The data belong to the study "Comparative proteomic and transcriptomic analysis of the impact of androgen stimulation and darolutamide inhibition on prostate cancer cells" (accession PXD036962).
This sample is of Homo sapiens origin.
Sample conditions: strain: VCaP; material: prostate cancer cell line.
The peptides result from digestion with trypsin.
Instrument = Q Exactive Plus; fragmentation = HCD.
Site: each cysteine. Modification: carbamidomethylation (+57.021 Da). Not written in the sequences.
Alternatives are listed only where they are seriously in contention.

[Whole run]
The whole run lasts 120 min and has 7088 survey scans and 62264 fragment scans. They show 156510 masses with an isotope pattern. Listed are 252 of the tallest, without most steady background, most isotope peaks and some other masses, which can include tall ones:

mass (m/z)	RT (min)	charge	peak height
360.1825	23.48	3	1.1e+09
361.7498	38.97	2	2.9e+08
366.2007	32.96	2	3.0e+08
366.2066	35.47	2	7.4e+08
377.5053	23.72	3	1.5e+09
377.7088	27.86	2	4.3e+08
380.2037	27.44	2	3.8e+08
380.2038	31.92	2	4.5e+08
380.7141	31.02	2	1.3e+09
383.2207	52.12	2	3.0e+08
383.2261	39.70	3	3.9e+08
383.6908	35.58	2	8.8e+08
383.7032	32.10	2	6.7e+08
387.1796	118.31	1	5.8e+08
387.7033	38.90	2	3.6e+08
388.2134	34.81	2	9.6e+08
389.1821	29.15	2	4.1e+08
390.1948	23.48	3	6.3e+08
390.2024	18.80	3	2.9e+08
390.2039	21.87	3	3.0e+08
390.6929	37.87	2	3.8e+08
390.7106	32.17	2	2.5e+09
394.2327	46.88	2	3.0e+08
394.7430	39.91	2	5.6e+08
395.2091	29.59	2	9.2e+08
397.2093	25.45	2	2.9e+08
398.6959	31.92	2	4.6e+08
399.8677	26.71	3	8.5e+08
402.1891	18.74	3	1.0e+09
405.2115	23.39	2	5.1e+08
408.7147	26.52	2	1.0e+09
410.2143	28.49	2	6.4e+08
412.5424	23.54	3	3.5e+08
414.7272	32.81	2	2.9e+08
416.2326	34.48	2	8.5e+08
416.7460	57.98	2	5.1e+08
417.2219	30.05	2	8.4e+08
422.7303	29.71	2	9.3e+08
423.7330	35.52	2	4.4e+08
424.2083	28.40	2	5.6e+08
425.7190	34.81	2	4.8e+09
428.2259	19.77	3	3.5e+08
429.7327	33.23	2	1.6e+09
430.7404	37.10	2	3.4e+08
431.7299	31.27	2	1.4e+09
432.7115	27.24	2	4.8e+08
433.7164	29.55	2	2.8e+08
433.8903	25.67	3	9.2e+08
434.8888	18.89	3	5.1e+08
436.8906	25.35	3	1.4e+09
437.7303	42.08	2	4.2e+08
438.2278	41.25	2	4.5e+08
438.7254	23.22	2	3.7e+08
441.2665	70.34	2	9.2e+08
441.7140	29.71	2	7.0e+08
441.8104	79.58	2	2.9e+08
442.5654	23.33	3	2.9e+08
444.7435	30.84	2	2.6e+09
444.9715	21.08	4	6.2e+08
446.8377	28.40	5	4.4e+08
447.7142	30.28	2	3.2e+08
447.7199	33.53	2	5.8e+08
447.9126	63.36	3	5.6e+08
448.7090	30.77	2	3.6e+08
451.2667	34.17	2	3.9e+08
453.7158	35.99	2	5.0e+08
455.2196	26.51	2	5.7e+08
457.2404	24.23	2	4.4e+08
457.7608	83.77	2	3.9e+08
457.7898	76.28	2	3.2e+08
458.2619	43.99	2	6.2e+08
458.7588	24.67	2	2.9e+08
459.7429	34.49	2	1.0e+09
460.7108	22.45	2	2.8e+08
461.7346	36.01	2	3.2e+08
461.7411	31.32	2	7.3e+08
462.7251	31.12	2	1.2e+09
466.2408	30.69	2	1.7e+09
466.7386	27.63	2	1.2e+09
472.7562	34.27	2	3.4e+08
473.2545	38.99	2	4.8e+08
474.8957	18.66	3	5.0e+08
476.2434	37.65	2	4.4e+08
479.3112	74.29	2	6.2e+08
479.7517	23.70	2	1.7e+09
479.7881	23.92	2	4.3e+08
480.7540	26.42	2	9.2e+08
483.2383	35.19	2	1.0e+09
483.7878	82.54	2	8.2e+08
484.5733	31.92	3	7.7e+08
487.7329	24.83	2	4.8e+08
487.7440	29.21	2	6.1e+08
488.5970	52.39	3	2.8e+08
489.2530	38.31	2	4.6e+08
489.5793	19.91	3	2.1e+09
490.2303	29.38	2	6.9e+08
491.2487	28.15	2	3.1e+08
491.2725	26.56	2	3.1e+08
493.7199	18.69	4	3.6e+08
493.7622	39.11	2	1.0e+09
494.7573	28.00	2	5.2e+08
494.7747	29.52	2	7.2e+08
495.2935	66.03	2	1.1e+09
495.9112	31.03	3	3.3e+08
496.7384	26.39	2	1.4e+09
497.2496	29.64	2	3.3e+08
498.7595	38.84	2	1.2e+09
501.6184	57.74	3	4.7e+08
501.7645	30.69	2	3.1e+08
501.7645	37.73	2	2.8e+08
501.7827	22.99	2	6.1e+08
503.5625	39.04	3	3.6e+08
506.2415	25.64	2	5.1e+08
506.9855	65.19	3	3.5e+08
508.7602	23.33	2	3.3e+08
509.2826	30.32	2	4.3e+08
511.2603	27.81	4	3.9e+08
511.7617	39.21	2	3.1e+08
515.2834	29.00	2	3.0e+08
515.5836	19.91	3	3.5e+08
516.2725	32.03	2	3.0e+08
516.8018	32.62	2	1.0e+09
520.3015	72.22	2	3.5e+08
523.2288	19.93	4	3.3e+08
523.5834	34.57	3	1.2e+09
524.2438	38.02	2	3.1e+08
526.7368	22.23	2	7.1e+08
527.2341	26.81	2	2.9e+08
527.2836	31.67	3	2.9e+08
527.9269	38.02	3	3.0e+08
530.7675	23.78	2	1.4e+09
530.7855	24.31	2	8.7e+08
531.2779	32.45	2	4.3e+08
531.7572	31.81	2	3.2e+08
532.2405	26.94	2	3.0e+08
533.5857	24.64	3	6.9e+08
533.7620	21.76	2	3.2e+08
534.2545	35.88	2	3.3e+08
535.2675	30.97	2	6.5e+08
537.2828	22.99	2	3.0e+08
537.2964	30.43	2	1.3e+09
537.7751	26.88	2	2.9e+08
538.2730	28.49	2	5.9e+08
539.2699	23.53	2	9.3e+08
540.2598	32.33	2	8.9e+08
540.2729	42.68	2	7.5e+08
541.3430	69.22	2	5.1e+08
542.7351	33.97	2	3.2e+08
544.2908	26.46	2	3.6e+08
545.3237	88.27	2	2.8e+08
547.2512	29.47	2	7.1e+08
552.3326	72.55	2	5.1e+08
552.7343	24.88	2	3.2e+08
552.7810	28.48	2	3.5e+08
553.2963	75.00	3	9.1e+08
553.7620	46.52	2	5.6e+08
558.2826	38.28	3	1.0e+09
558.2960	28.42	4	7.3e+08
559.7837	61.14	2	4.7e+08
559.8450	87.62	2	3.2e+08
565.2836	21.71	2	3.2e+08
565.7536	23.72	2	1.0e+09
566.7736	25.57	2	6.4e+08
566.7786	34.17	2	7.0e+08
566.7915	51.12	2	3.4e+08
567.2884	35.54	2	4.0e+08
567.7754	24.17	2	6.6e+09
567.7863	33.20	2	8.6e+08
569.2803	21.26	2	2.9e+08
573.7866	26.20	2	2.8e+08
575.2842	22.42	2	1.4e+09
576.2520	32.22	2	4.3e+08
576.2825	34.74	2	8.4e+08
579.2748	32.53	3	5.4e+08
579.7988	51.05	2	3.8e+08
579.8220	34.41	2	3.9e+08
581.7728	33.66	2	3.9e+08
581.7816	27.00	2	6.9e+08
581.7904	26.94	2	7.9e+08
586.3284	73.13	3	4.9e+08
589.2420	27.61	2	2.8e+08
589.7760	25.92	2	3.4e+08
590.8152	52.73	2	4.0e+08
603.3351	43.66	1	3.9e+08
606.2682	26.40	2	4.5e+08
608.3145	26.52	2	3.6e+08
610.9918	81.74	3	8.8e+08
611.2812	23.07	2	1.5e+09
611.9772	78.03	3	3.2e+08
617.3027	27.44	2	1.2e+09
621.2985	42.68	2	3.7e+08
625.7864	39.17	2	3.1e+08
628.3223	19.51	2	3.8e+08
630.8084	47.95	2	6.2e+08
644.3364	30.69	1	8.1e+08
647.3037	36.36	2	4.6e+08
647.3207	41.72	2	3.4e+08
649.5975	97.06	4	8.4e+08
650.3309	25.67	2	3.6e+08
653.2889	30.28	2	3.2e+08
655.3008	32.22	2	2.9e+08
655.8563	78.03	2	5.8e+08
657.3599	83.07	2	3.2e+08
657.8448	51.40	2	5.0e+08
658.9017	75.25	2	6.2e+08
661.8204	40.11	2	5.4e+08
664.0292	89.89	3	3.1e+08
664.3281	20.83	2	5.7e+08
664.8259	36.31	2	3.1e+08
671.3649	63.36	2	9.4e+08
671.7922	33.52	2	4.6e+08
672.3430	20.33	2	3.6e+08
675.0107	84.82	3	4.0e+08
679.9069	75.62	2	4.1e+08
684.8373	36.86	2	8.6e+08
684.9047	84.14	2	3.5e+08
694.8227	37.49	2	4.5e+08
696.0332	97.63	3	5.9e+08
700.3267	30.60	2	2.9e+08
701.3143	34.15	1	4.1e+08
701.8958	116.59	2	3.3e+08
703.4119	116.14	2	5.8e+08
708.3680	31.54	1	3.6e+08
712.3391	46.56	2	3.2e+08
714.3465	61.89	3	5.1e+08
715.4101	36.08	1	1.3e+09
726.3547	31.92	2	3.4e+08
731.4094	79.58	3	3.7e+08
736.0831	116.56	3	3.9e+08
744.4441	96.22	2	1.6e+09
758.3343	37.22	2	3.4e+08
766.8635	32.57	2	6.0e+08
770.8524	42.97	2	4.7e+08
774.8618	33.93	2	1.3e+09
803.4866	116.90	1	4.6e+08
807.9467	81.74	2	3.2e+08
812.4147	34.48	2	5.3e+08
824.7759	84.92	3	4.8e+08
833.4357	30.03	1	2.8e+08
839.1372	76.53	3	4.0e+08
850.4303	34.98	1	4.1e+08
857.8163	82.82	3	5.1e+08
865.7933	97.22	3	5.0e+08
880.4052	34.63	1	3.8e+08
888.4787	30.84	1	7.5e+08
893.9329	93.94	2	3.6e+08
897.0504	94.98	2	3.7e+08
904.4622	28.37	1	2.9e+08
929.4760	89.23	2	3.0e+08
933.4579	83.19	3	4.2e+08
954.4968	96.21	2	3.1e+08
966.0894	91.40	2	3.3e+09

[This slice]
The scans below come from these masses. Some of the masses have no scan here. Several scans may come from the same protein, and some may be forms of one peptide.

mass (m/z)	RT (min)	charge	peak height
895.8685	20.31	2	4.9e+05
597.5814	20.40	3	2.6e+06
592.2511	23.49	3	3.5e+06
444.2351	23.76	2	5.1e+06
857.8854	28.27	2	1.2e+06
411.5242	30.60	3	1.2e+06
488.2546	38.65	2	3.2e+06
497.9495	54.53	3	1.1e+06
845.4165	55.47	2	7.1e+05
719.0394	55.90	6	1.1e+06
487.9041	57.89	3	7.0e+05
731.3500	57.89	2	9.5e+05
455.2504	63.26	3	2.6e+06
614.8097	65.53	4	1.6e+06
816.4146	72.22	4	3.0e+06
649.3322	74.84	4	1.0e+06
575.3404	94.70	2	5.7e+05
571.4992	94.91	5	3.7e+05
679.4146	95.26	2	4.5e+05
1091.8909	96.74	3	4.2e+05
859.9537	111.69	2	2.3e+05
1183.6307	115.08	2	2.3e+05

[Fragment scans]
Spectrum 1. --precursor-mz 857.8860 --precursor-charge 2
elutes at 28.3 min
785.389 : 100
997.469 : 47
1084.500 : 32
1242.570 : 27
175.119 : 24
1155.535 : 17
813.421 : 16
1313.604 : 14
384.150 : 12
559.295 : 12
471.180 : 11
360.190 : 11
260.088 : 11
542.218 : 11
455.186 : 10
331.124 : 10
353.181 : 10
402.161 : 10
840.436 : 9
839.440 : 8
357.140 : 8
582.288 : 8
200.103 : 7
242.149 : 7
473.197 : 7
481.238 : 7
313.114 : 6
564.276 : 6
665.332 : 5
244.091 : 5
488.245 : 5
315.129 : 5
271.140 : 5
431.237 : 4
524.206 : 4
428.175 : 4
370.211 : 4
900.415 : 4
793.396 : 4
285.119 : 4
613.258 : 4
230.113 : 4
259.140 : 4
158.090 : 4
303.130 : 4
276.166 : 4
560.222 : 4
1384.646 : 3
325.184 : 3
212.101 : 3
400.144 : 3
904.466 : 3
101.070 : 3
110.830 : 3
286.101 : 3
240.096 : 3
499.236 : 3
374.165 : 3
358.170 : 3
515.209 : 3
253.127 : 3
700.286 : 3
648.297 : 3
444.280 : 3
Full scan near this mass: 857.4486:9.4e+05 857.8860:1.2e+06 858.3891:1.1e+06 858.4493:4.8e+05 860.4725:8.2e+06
Proposed peptide: SDGAAASASPDPEGAAGGAR
Conf.: 99%
Source protein: XK-related protein 7 (XKR7, Q5GH72)
Fragment assignments:
158.090  y1-NH3
175.119  y1
200.103  internal GAA
212.101  internal AAS-H2O
230.113  internal AAS
244.091  internal DGA
260.088  b3
271.140  internal GAAA
303.130  a4
313.114  b4-H2O
315.129  internal DGAA
331.124  b4
374.165  a5
384.150  b5-H2O
402.161  b5
431.237  y5
455.186  b6-H2O
473.197  b6
499.236  y11²⁺
542.218  b7-H2O
559.295  y7
613.258  b8-H2O
648.297  y15-H2O²⁺
700.286  b9-H2O
785.389  y9
900.415  y10
997.469  y11
1084.500  y12
1155.535  y13
1242.570  y14
1313.604  y15
1384.646  y16

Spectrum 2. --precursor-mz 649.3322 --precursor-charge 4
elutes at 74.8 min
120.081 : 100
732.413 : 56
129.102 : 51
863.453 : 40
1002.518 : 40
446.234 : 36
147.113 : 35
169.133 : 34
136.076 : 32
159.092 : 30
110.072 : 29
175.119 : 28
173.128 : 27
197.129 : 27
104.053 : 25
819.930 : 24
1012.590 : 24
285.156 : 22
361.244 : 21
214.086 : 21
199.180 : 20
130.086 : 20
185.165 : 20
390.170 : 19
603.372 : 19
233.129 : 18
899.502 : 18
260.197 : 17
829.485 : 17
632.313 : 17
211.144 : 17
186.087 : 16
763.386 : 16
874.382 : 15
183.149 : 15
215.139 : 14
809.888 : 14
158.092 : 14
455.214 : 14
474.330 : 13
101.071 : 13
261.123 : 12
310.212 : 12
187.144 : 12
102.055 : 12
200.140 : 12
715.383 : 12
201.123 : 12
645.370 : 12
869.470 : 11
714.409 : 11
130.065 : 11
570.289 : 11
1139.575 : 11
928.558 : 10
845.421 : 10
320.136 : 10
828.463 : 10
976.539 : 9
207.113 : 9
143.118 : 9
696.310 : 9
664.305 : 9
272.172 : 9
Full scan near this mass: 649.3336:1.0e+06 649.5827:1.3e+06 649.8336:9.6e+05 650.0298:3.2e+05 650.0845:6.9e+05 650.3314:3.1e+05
Proposed peptide: FM[+15.9949]NSHLQKPYEINLMEELTLK
Conf.: 90%
Source protein: Probable ATP-dependent RNA helicase DDX6 (DDX6, P26196)
Fragment assignments:
101.071  immonium Q
102.055  immonium E
104.053  immonium M
110.072  immonium H
120.081  immonium F
129.102  y1-H2O
130.086  y1-NH3
136.076  immonium Y
147.113  y1
260.197  y2
361.244  y3
474.330  y4
603.372  y5
714.409  y6-H2O
715.383  y6-NH3
732.413  y6
809.888  b13²⁺
863.453  y7
874.382  b7
976.539  y8

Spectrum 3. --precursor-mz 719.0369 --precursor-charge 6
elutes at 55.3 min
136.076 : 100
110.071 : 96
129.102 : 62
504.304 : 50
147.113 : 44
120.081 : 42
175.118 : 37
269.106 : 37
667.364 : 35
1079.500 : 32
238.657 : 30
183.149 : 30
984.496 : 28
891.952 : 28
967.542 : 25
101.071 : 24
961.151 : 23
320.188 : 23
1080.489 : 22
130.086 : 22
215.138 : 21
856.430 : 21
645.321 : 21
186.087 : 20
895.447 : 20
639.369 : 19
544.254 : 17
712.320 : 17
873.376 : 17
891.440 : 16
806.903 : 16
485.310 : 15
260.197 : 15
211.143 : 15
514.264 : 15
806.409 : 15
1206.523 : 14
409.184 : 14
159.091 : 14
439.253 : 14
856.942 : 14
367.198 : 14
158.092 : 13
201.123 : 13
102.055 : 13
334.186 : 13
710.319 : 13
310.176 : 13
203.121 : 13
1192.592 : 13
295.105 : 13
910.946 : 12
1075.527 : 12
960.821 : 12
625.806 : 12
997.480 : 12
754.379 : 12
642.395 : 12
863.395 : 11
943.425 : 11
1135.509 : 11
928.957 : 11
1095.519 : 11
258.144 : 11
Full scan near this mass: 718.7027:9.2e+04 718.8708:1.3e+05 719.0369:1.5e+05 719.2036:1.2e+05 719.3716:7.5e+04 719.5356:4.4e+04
Proposed peptide: LRPHYPLM[+15.9949]PTRPVPSYIQRPDYADHPLGMSESEQALK with an M+3 precursor
Conf.: 85%
Source protein: Methionine aminopeptidase 1 (METAP1, P53582)
Fragment assignments:
101.071  immonium Q
102.055  immonium E
110.071  immonium H
129.102  y1-H2O
130.086  y1-NH3
136.076  immonium Y
147.113  y1
175.118  b3-H2O²⁺
260.197  y2
334.186  b5²⁺
439.253  b7²⁺
504.304  b4
639.369  a5
645.321  y12²⁺
667.364  b5
891.440  y8
960.821  b24³⁺
961.151  b24³⁺ M+1
1079.500  y10
1192.592  y11

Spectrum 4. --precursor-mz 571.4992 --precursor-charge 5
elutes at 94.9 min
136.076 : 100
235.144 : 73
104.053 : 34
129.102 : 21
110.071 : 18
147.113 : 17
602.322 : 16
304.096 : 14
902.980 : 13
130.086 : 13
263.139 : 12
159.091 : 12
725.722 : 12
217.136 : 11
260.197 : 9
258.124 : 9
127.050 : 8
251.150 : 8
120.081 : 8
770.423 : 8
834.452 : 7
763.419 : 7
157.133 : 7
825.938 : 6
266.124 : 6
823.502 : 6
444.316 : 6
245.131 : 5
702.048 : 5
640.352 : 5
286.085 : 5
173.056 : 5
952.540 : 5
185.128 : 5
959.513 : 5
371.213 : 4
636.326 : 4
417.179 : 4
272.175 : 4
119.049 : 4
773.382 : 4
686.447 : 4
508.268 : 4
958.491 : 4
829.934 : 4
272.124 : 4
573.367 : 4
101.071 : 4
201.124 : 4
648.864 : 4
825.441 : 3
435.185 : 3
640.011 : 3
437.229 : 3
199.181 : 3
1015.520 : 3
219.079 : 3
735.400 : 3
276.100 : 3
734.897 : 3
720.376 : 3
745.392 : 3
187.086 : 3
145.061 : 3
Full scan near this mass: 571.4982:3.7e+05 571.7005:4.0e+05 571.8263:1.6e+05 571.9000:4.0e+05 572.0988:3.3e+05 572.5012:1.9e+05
Proposed peptide: YVGDMLAWLHQATASEKEHLEALLK
Conf.: 99%
Source protein: Conserved oligomeric Golgi complex subunit 6 (COG6, Q9Y2V7)
Fragment assignments:
101.071  immonium Q
104.053  immonium M
110.071  immonium H
129.102  y1-H2O
130.086  y1-NH3
136.076  immonium Y
145.061  internal GD-CO
147.113  y1
157.133  internal LA-CO
159.091  immonium W
173.056  internal GD
185.128  internal LA
235.144  a2
245.131  b2-H2O
251.150  internal LH
258.124  internal AW
260.197  y2
263.139  b2
266.124  internal HQ
272.124  internal VGD
304.096  internal GDM
417.179  b4-H2O
435.185  b4
437.229  internal WLH
444.316  y4
508.268  internal AWLH
573.367  y5
602.322  y16³⁺
640.011  y17³⁺
640.352  y11-NH3²⁺
648.864  y11²⁺
686.447  y6
702.048  y18³⁺
725.722  y19³⁺
734.897  y13²⁺
735.400  y13²⁺ M+1
763.419  y20³⁺
770.423  y14²⁺
823.502  y7
825.441  y15-H2O²⁺
825.938  y15-NH3²⁺
834.452  y15²⁺
902.980  y16²⁺
952.540  y8
959.513  y17²⁺

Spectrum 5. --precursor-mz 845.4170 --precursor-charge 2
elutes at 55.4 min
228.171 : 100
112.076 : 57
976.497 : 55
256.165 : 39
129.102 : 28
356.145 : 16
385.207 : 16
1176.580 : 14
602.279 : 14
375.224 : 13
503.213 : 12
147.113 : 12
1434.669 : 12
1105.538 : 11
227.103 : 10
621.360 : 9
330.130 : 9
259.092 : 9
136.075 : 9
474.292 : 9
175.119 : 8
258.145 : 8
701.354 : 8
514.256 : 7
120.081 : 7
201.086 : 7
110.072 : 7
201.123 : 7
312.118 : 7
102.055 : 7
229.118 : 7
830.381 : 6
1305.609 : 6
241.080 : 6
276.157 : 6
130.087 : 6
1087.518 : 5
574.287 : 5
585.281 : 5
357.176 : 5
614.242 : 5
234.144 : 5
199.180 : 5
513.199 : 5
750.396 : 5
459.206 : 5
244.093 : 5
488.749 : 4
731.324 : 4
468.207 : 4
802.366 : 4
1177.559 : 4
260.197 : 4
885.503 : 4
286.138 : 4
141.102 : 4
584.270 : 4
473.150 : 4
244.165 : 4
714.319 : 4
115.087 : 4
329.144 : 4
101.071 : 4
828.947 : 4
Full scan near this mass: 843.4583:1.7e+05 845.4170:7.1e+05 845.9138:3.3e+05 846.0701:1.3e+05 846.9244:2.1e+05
Proposed peptide: K[+27.9949]VEEAEPEEFVVEK
Conf.: 90%
Source protein: Chromobox protein homolog 3 (CBX3, Q13185)
Fragment assignments:
102.055  immonium E
120.081  immonium F
129.102  a1
130.087  y1-NH3
147.113  y1
201.086  internal EA
201.123  internal VE-CO
227.103  internal EP
228.171  a2
229.118  internal VE
241.080  internal EE-H2O
256.165  b2
258.145  y2-H2O
259.092  internal EE
276.157  y2
312.118  internal EEA-H2O
330.130  internal EEA
356.145  internal EPE
375.224  y3
385.207  b3
474.292  y4
488.749  y8²⁺
503.213  internal PEEF
514.256  b4
585.281  b5
602.279  internal PEEFV
621.360  y5
701.354  internal PEEFVV
714.319  b6
750.396  y6
976.497  y8
1087.518  y9-H2O
1105.538  y9
1176.580  y10
1305.609  y11
1434.669  y12

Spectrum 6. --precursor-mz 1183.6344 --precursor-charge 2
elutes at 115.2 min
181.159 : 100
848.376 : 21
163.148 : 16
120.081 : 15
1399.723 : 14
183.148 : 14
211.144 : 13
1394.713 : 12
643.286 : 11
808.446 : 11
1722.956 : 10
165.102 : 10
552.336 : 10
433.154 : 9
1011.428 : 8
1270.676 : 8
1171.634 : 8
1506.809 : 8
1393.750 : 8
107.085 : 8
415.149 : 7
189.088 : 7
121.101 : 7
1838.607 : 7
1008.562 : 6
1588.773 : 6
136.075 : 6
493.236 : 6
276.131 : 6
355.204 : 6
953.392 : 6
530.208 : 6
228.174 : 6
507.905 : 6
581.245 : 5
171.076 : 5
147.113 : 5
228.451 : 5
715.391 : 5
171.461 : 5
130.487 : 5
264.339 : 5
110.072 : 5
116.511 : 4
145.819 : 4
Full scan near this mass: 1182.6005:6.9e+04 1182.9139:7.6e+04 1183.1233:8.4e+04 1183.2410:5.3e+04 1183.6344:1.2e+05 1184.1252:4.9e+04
Proposed peptide: not identified

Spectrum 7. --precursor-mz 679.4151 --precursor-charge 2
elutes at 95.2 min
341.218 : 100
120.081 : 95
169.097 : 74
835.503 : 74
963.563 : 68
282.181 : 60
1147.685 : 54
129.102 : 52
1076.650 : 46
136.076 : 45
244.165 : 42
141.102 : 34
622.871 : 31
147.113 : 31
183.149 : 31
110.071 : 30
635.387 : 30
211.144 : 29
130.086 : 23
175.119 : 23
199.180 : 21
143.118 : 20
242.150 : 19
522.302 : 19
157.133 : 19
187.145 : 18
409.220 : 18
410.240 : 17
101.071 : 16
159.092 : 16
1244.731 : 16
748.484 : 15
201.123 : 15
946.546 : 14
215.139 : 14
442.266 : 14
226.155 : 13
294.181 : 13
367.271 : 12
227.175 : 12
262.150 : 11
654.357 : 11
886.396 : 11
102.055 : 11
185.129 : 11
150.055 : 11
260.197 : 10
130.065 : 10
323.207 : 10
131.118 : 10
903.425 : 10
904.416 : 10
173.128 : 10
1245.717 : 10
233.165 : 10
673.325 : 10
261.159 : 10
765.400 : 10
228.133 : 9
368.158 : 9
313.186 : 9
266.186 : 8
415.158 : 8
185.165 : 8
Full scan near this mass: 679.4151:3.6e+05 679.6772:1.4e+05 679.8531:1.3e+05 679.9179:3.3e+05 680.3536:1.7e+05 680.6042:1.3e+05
Proposed peptide: IPALQSLLLFSR
Conf.: 99%
Source protein: Probable ATP-dependent RNA helicase DHX34 (DHX34, Q14147)
Fragment assignments:
101.071  immonium Q
120.081  immonium F
141.102  internal PA-CO
157.133  internal AL-CO
169.097  internal PA
173.128  internal SL-CO
175.119  y1
183.149  a2
185.129  internal AL
199.180  internal LL-CO
201.123  internal SL
211.144  b2
227.175  internal LL
233.165  internal LF-CO
242.150  internal LQ
261.159  internal LF
262.150  y2
282.181  b3
313.186  internal ALQ
409.220  y3
410.240  internal PALQ
442.266  internal LQSL
522.302  y4
622.871  y11²⁺
635.387  y5
835.503  y7
946.546  y8-NH3
963.563  y8
1076.650  y9
1147.685  y10
1244.731  y11

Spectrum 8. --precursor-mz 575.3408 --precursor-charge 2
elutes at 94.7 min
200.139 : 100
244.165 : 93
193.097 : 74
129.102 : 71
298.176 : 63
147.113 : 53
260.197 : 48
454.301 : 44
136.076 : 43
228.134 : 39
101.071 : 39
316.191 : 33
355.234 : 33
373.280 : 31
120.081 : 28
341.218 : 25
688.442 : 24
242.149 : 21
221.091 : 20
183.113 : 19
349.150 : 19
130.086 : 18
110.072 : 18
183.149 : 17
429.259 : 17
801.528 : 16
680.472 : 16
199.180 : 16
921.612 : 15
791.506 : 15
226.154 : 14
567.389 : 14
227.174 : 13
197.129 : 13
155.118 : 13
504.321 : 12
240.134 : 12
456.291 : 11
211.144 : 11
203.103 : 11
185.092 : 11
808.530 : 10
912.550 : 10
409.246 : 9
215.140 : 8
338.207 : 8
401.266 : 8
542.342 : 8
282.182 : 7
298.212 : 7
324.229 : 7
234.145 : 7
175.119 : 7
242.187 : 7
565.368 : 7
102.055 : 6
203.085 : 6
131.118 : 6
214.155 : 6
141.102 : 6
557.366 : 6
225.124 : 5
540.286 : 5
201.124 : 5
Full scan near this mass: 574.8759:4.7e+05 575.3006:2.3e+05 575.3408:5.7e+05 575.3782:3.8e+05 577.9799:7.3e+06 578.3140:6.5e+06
Proposed peptide: GYQLLAMLLK
Conf.: 99%
Source protein: WD repeat and FYVE domain-containing protein 3 (WDFY3, Q8IZQ1)
Fragment assignments:
101.071  immonium Q
129.102  y1-H2O
130.086  y1-NH3
136.076  immonium Y
147.113  y1
193.097  a2
221.091  b2
242.187  y2-H2O
260.197  y2
298.212  internal LLA
349.150  b3
355.234  internal QLL
373.280  y3
401.266  y7²⁺
504.321  y4
688.442  y6
801.528  y7
912.550  y8-NH3
Further peaks fit a co-eluting peptide: NLLQLLPIPK/2 at m/z 574.88, with b2 228.134, y2 244.165, b3 341.218, y4 454.301, y5 567.389, y6 680.472, y7 808.530, y8 921.612

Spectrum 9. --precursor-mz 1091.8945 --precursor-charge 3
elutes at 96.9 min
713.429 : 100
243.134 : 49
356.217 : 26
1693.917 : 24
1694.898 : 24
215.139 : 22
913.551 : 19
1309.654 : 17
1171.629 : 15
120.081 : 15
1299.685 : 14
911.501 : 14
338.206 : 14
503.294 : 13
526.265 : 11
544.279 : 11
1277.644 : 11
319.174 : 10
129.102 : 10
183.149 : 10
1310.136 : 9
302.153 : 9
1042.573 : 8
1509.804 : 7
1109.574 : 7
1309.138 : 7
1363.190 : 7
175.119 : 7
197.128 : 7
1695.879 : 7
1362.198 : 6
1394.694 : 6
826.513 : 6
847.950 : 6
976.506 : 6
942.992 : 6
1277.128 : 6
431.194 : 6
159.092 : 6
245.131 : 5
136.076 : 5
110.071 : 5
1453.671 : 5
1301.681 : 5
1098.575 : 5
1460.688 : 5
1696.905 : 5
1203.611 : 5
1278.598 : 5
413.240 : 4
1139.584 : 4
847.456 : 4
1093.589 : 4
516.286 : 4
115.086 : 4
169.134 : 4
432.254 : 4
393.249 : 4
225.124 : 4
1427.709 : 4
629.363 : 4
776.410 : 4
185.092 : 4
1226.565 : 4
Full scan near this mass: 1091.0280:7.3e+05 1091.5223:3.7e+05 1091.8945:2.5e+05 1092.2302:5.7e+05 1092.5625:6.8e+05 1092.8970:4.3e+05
Proposed peptide: ELLMGIFEM[+15.9949]GWEKPSPIQEESIPIALSGR
Conf.: 99%
Source protein: Probable ATP-dependent RNA helicase DDX6 (DDX6, P26196)
Fragment assignments:
120.081  immonium F
159.092  immonium W
175.119  y1
185.092  internal PS
215.139  a2
225.124  b2-H2O
243.134  b2
245.131  internal LM
302.153  internal LMG
319.174  y3
338.206  b3-H2O
356.217  b3
432.254  y4
503.294  y5
516.286  a5
526.265  b5-H2O
544.279  b5
713.429  y7
826.513  y8
847.456  y16²⁺
911.501  y17²⁺
913.551  y9
1042.573  y10
1171.629  y11
1299.685  y12
1309.138  y23²⁺
1509.804  y14
1693.917  y16

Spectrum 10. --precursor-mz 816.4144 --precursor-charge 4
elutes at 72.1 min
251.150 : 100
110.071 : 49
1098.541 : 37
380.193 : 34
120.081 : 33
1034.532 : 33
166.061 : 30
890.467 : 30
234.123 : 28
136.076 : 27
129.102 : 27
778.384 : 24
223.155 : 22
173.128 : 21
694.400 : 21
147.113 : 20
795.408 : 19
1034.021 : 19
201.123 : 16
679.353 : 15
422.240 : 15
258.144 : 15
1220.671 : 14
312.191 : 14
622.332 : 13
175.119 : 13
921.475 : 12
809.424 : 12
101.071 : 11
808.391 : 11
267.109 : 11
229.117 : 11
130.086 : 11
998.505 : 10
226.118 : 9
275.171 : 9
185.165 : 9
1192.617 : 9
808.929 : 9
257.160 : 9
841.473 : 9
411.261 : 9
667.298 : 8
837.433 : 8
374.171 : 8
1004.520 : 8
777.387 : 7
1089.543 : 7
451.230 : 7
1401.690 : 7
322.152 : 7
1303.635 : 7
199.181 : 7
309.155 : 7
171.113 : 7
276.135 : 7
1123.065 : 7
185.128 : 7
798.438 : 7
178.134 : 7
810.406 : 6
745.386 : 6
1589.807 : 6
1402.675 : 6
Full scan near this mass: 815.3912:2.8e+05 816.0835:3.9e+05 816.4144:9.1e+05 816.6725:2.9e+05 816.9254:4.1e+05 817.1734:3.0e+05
Proposed peptide: SPHPSSALHFPTTSILPQTASTYFPHTAIR
Conf.: 90%
Source protein: Nuclear factor 1 C-type (NFIC, P08651)
Fragment assignments:
101.071  immonium Q
110.071  immonium H
120.081  immonium F
136.076  immonium Y
175.119  y1
322.152  b3
380.193  b8-H2O²⁺
411.261  internal SILP
694.400  y6
777.387  b8
795.408  y14²⁺
837.433  b16²⁺
841.473  y7
1004.520  y8
1192.617  y10
1589.807  y14

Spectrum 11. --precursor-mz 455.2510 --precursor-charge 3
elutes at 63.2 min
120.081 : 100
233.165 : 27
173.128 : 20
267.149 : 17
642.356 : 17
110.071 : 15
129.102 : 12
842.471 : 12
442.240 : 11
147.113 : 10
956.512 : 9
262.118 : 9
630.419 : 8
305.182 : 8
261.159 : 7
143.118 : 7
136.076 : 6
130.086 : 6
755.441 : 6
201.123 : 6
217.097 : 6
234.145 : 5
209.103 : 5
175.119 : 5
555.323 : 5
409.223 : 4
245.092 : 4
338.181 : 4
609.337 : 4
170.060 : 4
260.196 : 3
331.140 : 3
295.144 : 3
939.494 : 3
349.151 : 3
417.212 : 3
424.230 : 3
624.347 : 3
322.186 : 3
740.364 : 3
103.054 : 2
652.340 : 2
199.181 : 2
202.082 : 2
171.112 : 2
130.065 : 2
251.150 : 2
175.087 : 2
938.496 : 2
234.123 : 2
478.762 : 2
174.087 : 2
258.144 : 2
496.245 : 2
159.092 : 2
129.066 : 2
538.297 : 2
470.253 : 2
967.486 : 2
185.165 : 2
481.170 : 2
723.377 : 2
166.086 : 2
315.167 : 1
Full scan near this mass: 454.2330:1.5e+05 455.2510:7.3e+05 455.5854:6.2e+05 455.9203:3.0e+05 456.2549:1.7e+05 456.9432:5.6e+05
Proposed peptide: IFFNSLSLHASK
Conf.: 99%
Source protein: Conserved oligomeric Golgi complex subunit 6 (COG6, Q9Y2V7)
Fragment assignments:
110.071  immonium H
120.081  immonium F
129.102  y1-H2O
130.086  y1-NH3
147.113  y1
173.128  internal SL-CO
174.087  internal NS-CO
201.123  internal SL
202.082  internal NS
209.103  internal HA
233.165  a2
234.123  internal FN-CO
234.145  y2
251.150  internal LH
261.159  b2
262.118  internal FN
267.149  internal FF-CO
295.144  internal FF
305.182  y3
315.167  internal NSL
322.186  internal LHA
331.140  internal FNS-H2O
338.181  internal SLH
349.151  internal FNS
424.230  y4-H2O
442.240  y4
470.253  y9-NH3²⁺
478.762  y9²⁺
538.297  y5-NH3
555.323  y5
624.347  y6-H2O
642.356  y6
755.441  y7
842.471  y8
938.496  y9-H2O
939.494  y9-NH3
956.512  y9

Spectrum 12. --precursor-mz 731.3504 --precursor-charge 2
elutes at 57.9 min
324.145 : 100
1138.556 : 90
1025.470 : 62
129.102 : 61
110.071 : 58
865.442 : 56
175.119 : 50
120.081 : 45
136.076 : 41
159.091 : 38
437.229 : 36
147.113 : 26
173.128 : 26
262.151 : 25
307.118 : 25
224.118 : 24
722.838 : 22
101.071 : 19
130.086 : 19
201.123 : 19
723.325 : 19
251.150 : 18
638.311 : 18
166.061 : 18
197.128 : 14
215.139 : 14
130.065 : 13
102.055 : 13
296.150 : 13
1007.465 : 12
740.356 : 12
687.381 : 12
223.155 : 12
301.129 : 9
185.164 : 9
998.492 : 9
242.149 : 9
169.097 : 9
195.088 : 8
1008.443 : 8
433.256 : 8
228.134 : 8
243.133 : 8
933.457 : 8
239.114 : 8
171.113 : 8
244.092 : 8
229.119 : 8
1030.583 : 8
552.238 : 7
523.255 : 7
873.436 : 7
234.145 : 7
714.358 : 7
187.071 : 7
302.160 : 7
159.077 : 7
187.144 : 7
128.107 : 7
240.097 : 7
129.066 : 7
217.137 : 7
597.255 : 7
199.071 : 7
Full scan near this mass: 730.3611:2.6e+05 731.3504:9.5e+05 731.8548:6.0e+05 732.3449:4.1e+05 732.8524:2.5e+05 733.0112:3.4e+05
Proposed peptide: WHLCPTLYESR
Conf.: 99%
Source protein: UPF0696 protein C11orf68 (C11orf68, Q9H3H3)
Fragment assignments:
102.055  immonium E
110.071  immonium H
136.076  immonium Y
159.091  immonium W
175.119  y1
187.144  internal TL-CO
197.128  internal TL-H2O
215.139  internal TL
223.155  internal HL-CO
251.150  internal HL
262.151  y2
296.150  a2
324.145  b2
437.229  b3
597.255  b4
638.311  y10²⁺
722.838  p-NH3²⁺
865.442  y7
1007.465  y8-H2O
1008.443  y8-NH3
1025.470  y8
1138.556  y9

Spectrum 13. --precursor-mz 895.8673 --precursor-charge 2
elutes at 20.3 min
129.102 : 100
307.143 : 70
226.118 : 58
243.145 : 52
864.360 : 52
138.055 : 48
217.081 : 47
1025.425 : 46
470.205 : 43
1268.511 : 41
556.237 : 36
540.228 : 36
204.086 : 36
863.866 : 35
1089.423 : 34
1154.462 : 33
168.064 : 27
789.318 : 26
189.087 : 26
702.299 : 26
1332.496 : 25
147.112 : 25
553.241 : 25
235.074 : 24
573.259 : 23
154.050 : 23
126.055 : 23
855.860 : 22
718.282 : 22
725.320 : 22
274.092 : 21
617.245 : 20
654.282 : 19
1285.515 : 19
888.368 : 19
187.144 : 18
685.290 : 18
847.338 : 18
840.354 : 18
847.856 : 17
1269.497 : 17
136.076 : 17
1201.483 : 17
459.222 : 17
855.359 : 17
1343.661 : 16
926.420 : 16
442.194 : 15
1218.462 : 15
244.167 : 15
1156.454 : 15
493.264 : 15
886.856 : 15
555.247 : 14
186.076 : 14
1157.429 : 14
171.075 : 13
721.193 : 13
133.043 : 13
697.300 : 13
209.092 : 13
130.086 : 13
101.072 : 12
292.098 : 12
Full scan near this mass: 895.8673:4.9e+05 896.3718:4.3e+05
Proposed peptide: SENKNEGQDATM[+15.9949]YCK
Conf.: 99%
Source protein: Neuroplastin (NPTN, Q9Y639)
Fragment assignments:
101.072  immonium Q
129.102  y1-H2O
130.086  y1-NH3
133.043  immonium C(cam)
136.076  immonium Y
147.112  y1
189.087  a2
217.081  b2
307.143  y2
442.194  b4-NH3
459.222  b4
470.205  y3
553.241  y4-CH4SO
555.247  b5-H2O
556.237  b5-NH3
573.259  b5
617.245  y4
685.290  b6-NH3
702.299  b6
718.282  y5
725.320  y6-CH4SO
789.318  y6
840.354  y7-CH4SO
863.866  p-CH4SO²⁺
864.360  p-CH4SO²⁺ M+1
886.856  p-H2O²⁺
1025.425  y9-CH4SO
1089.423  y9
1218.462  y10
1268.511  y11-CH4SO
1332.496  y11

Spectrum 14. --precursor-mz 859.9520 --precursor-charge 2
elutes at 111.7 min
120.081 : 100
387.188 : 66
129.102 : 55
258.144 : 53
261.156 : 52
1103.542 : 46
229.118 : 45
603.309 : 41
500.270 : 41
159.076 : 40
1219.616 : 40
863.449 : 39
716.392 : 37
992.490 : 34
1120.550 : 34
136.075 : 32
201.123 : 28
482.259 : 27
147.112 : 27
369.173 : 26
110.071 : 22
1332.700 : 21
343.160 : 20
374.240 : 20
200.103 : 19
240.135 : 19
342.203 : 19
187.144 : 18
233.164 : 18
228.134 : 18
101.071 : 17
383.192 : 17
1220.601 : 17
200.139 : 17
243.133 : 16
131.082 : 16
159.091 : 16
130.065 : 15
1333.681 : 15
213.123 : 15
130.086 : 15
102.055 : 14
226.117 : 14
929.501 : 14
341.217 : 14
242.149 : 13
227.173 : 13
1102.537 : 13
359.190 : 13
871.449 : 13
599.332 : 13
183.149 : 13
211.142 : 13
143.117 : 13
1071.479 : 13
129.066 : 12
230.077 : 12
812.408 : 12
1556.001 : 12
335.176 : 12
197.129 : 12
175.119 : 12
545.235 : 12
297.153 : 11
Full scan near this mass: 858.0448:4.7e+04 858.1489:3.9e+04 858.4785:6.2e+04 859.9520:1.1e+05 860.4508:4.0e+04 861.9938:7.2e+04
Proposed peptide: SAVELVQEFLNDLNK
Conf.: 99%
Source protein: Protein zwilch homolog (ZWILCH, Q9H900)
Fragment assignments:
101.071  immonium Q
102.055  immonium E
120.081  immonium F
129.102  y1-H2O
130.086  y1-NH3
131.082  a2
147.112  y1
159.076  b2
200.139  internal VQ-CO
201.123  internal VE-CO
228.134  internal VQ
229.118  internal VE
230.077  internal ND
240.135  b3-H2O
243.133  internal EL
258.144  b3
261.156  y2
341.217  internal LVQ
342.203  internal VEL
343.160  internal LND
359.190  a4
369.173  b4-H2O
374.240  y3
387.188  b4
482.259  b5-H2O
500.270  b5
599.332  b6
603.309  y5
716.392  y6
863.449  y7
992.490  y8
1102.537  y9-H2O
1103.542  y9-NH3
1120.550  y9
1219.616  y10
1332.700  y11

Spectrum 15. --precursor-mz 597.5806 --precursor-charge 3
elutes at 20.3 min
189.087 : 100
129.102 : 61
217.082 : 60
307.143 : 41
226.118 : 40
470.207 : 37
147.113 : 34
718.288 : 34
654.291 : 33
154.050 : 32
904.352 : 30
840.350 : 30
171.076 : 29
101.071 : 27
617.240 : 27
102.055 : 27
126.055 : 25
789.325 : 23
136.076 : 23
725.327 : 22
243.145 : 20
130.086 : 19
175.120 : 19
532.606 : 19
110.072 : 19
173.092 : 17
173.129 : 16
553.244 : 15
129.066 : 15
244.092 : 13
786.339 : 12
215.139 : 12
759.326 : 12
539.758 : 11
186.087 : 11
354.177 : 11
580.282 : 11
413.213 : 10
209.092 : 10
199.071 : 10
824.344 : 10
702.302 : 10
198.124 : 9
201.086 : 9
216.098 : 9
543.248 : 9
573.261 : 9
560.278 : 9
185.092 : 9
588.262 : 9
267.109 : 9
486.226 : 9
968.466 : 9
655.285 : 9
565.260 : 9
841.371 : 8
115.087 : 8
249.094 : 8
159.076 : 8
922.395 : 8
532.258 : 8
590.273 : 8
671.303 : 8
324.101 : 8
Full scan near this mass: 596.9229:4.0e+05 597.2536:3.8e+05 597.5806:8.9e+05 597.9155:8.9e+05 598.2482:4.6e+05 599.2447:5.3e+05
The same neutral mass as scan 13, at another charge and at about the same time. Recurring here: scan 13's b5, b6, y1, y2, y3, y4, y5 and y6.
Proposed peptide: SENKNEGQDATM[+15.9949]YCK
Conf.: 99%
Source protein: Neuroplastin (NPTN, Q9Y639)
Fragment assignments:
101.071  immonium Q
102.055  immonium E
129.102  y1-H2O
130.086  y1-NH3
136.076  immonium Y
147.113  y1
189.087  a2
199.071  b2-H2O
217.082  b2
307.143  y2
470.207  y3
486.226  internal ENKN
553.244  y4-CH4SO
573.261  b5
617.240  y4
654.291  y5-CH4SO
702.302  b6
718.288  y5
725.327  y6-CH4SO
759.326  b7
789.325  y6
840.350  y7-CH4SO
904.352  y7

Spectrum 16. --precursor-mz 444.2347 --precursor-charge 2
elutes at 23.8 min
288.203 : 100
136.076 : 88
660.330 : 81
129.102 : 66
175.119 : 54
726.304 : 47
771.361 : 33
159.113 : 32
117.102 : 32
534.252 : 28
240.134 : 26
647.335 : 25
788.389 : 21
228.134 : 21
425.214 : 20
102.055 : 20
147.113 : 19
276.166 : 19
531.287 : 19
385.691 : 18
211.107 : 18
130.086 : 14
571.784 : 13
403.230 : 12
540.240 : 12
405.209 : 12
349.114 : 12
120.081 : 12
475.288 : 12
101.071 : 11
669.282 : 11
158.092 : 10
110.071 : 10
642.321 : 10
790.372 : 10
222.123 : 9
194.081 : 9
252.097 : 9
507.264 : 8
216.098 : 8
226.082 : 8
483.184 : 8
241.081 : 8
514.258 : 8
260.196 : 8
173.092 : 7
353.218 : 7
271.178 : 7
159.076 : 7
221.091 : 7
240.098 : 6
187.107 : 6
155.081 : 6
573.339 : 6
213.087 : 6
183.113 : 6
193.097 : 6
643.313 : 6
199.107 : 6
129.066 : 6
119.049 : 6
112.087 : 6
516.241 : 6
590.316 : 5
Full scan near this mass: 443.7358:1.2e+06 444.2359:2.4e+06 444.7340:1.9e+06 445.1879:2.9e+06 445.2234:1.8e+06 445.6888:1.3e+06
Proposed peptide: VQEQDLR
Conf.: 99%
Source protein: Chromodomain-helicase-DNA-binding protein 1-like (CHD1L, Q86WJ1)
Fragment assignments:
101.071  immonium Q
102.055  immonium E
112.087  immonium R-NH3
158.092  y1-NH3
175.119  y1
211.107  b2-NH3
228.134  b2
271.178  y2-NH3
288.203  y2
385.691  y6-H2O²⁺
403.230  y3
514.258  y4-NH3
531.287  y4
642.321  y5-H2O
660.330  y5
771.361  y6-NH3
788.389  y6

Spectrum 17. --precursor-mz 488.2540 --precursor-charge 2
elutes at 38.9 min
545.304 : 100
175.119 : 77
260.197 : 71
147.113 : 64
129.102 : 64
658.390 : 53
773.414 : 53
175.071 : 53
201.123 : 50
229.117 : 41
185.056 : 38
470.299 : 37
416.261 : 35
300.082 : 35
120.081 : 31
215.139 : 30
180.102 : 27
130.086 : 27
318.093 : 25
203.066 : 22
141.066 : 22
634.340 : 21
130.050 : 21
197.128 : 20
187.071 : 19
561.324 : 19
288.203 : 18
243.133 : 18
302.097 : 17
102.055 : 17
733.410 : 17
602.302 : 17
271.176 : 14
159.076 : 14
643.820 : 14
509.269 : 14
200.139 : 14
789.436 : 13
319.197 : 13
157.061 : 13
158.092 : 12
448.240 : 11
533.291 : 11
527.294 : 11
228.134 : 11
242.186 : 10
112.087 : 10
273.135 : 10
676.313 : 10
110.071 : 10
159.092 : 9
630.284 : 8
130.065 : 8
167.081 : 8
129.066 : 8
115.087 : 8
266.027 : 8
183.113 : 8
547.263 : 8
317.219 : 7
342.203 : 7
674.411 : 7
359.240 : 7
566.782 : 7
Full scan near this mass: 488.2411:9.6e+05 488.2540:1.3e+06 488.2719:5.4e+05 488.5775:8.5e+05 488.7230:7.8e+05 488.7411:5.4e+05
Proposed peptide: ADDLIETAK
Conf.: 99%
Source protein: Transmembrane protein 26 (TMEM26, Q6ZUK4)
Fragment assignments:
102.055  immonium E
129.102  y1-H2O
130.086  y1-NH3
147.113  y1
159.076  a2
187.071  b2
200.139  y2-H2O
201.123  y2-NH3
302.097  b3
319.197  y3
448.240  y4
561.324  y5
674.411  y6
789.436  y7
Further peaks fit a co-eluting peptide: DSDIEQLR/2 at m/z 488.24, with y1 175.119, b2 203.066, y2 288.203, b3 318.093, y3 416.261, y4 545.304, y5 658.390, y6 773.414

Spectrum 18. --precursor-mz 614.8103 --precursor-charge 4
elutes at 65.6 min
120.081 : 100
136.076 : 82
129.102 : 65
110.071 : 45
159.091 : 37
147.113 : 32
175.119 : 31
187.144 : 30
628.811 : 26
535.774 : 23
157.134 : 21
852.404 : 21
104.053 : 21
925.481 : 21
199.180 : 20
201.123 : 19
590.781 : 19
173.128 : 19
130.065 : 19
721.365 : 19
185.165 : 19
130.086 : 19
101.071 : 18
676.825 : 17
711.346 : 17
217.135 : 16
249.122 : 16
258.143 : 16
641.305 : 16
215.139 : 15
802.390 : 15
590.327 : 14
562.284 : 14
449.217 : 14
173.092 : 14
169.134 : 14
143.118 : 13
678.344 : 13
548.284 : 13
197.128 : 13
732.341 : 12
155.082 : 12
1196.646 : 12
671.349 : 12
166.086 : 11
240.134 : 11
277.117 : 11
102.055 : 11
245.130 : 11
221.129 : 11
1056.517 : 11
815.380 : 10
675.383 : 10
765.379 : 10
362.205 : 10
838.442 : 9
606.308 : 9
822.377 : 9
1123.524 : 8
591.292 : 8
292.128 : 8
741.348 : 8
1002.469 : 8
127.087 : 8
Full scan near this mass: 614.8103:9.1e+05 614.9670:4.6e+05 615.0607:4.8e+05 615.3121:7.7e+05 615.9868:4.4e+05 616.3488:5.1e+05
Proposed peptide: GPVHIVHSENWVVYQYWNTK
Conf.: 99%
Source protein: ER membrane protein complex subunit 1 (EMC1, Q8N766)
Fragment assignments:
101.071  immonium Q
102.055  immonium E
110.071  immonium H
127.087  a2
129.102  y1-H2O
130.086  y1-NH3
136.076  immonium Y
147.113  y1
155.082  b2
159.091  immonium W
173.092  y3-NH3²⁺
362.205  y3
535.774  b10²⁺
548.284  y4
628.811  b11²⁺
678.344  b12²⁺
711.346  y5
815.380  y12²⁺
822.377  y6-NH3
1002.469  y7

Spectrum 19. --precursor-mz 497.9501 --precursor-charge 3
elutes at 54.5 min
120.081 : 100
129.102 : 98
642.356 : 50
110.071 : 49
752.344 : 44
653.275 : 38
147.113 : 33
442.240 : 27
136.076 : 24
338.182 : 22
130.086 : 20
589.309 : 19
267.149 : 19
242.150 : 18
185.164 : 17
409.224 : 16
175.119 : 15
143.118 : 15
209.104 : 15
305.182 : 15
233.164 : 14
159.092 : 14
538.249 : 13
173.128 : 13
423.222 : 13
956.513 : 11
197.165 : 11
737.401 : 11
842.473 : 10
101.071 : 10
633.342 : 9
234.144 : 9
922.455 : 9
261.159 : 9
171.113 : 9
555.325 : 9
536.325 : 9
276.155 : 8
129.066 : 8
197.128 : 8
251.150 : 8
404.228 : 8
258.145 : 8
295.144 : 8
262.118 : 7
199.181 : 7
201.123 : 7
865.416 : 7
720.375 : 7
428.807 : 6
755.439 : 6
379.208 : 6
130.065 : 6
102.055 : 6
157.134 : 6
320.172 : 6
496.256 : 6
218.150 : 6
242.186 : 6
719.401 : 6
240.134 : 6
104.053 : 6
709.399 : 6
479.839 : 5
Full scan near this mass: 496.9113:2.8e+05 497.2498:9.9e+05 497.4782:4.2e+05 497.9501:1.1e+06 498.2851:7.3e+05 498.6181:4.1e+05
Compared with scan 11, the neutral mass is about 128.10 Da heavier. Shared peaks include scan 11's y2, y3, y4, y5, y6, y7, y8 and y9.
Proposed peptide: KIFFNSLSLHASK
Conf.: 99%
Source protein: Conserved oligomeric Golgi complex subunit 6 (COG6, Q9Y2V7)
Fragment assignments:
110.071  immonium H
120.081  immonium F
129.102  y1-H2O
130.086  y1-NH3
147.113  y1
234.144  y2
242.186  b2
305.182  y3
320.172  internal SLH-H2O
338.182  internal SLH
442.240  y4
536.325  b4
555.325  y5
633.342  b5-NH3
642.356  y6
709.399  a6
720.375  b6-NH3
737.401  b6
755.439  y7
842.473  y8
956.513  y9
Further peaks fit a co-eluting peptide: AGLVDDFEK/2 at m/z 497.25, with b2 129.066, b3 242.150, y2 276.155, y3 423.222, y4 538.249, y5 653.275, y6 752.344, y8 922.455

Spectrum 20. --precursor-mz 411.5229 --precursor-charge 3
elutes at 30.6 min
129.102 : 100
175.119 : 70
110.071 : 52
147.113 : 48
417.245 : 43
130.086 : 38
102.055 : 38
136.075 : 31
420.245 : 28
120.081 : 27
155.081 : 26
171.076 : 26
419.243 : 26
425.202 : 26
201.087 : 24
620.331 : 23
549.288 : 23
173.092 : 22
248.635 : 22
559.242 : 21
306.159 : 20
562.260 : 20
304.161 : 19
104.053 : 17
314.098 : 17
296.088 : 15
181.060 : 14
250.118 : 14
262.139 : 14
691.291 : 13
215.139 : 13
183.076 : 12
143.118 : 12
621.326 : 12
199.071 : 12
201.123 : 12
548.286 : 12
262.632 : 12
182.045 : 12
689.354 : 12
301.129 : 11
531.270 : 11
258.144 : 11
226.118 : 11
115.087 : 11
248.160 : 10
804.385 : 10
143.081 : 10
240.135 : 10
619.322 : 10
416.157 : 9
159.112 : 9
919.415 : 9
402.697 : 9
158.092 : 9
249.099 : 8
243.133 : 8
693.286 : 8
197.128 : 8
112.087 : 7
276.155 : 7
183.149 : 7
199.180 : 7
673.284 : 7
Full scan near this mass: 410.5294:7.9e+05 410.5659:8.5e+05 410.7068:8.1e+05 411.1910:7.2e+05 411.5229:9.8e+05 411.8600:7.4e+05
Proposed peptide: DGGTPDSGQELR with an M+1 precursor
Conf.: 55%
Source protein: G-protein coupled receptor 37-like 1 (GPR37L1, O60883), if the peptide is right
Fragment assignments:
102.055  immonium E
112.087  immonium R-NH3
158.092  y1-NH3
175.119  y1
402.697  y7²⁺
417.245  y3
689.354  y6
804.385  y7

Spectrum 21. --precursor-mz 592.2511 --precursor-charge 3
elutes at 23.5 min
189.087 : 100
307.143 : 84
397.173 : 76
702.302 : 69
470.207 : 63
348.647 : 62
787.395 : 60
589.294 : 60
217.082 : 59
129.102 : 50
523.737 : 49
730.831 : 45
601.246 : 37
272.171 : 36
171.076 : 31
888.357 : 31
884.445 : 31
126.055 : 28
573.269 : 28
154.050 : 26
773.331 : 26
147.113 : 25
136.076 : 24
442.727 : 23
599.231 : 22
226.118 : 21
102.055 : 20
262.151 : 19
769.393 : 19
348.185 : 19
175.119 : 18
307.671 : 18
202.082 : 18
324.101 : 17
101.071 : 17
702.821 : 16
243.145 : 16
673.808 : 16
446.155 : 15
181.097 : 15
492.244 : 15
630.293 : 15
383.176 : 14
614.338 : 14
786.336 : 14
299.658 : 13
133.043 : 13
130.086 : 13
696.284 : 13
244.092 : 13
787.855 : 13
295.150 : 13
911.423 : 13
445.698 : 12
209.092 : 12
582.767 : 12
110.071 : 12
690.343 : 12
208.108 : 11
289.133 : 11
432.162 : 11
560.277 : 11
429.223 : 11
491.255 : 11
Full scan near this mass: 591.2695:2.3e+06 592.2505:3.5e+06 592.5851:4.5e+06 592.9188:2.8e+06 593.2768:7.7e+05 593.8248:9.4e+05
Relative to scan 15, this peptide measures about 15.99 Da lighter. Recurring here: that scan's b2, b6, y1, y2 and y3. Shifted by that mass: scan 15's y4 to 601.246, y6 to 773.331, y7 to 888.357.
Proposed peptide: SENKNEGQDATMYCK
Conf.: 99%
Source protein: Neuroplastin (NPTN, Q9Y639)
Fragment assignments:
101.071  immonium Q
102.055  immonium E
129.102  y1-H2O
130.086  y1-NH3
133.043  immonium C(cam)
136.076  immonium Y
147.113  y1
189.087  a2
217.082  b2
289.133  y2-H2O
307.143  y2
470.207  y3
601.246  y4
702.302  b6
773.331  y6
888.357  y7

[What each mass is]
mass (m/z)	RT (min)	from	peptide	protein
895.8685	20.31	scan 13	SENKNEGQDATM[+15.9949]YCK	NPTN
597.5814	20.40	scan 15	SENKNEGQDATM[+15.9949]YCK	NPTN
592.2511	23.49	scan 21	SENKNEGQDATMYCK	NPTN
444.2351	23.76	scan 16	VQEQDLR	CHD1L
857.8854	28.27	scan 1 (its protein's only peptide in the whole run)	SDGAAASASPDPEGAAGGAR	XKR7 (rests on one peptide)
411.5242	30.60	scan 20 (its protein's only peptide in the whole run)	DGGTPDSGQELR with an M+1 precursor (uncertain)	GPR37L1, if the peptide is right (rests on one peptide)
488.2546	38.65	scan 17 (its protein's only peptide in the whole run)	ADDLIETAK	TMEM26 (rests on one peptide)
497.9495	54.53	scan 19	KIFFNSLSLHASK	COG6
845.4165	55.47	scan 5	K[+27.9949]VEEAEPEEFVVEK	CBX3
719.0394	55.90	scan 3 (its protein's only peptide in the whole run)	LRPHYPLM[+15.9949]PTRPVPSYIQRPDYADHPLGMSESEQALK with an M+3 precursor	METAP1 (rests on one peptide)
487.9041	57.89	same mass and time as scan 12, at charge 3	WHLCPTLYESR	C11orf68
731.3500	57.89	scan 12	WHLCPTLYESR	C11orf68
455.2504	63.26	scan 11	IFFNSLSLHASK	COG6
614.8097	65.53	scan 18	GPVHIVHSENWVVYQYWNTK	EMC1
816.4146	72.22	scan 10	SPHPSSALHFPTTSILPQTASTYFPHTAIR	NFIC
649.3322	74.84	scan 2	FM[+15.9949]NSHLQKPYEINLMEELTLK	DDX6
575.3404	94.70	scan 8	GYQLLAMLLK	WDFY3
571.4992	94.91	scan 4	YVGDMLAWLHQATASEKEHLEALLK	COG6
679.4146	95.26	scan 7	IPALQSLLLFSR	DHX34
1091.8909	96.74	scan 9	ELLMGIFEM[+15.9949]GWEKPSPIQEESIPIALSGR	DDX6
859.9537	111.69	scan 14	SAVELVQEFLNDLNK	ZWILCH
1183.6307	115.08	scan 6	no label	-

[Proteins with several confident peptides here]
- Scans 2 and 9: 2 peptides of Probable ATP-dependent RNA helicase DDX6 (DDX6, P26196). These scans cover residues 106-134 and 287-307 of its 483 residues.
- Scans 4, 11 and 19: 3 peptides of Conserved oligomeric Golgi complex subunit 6 (COG6, Q9Y2V7). These scans cover residues 307-331 and 412-424 of its 657 residues.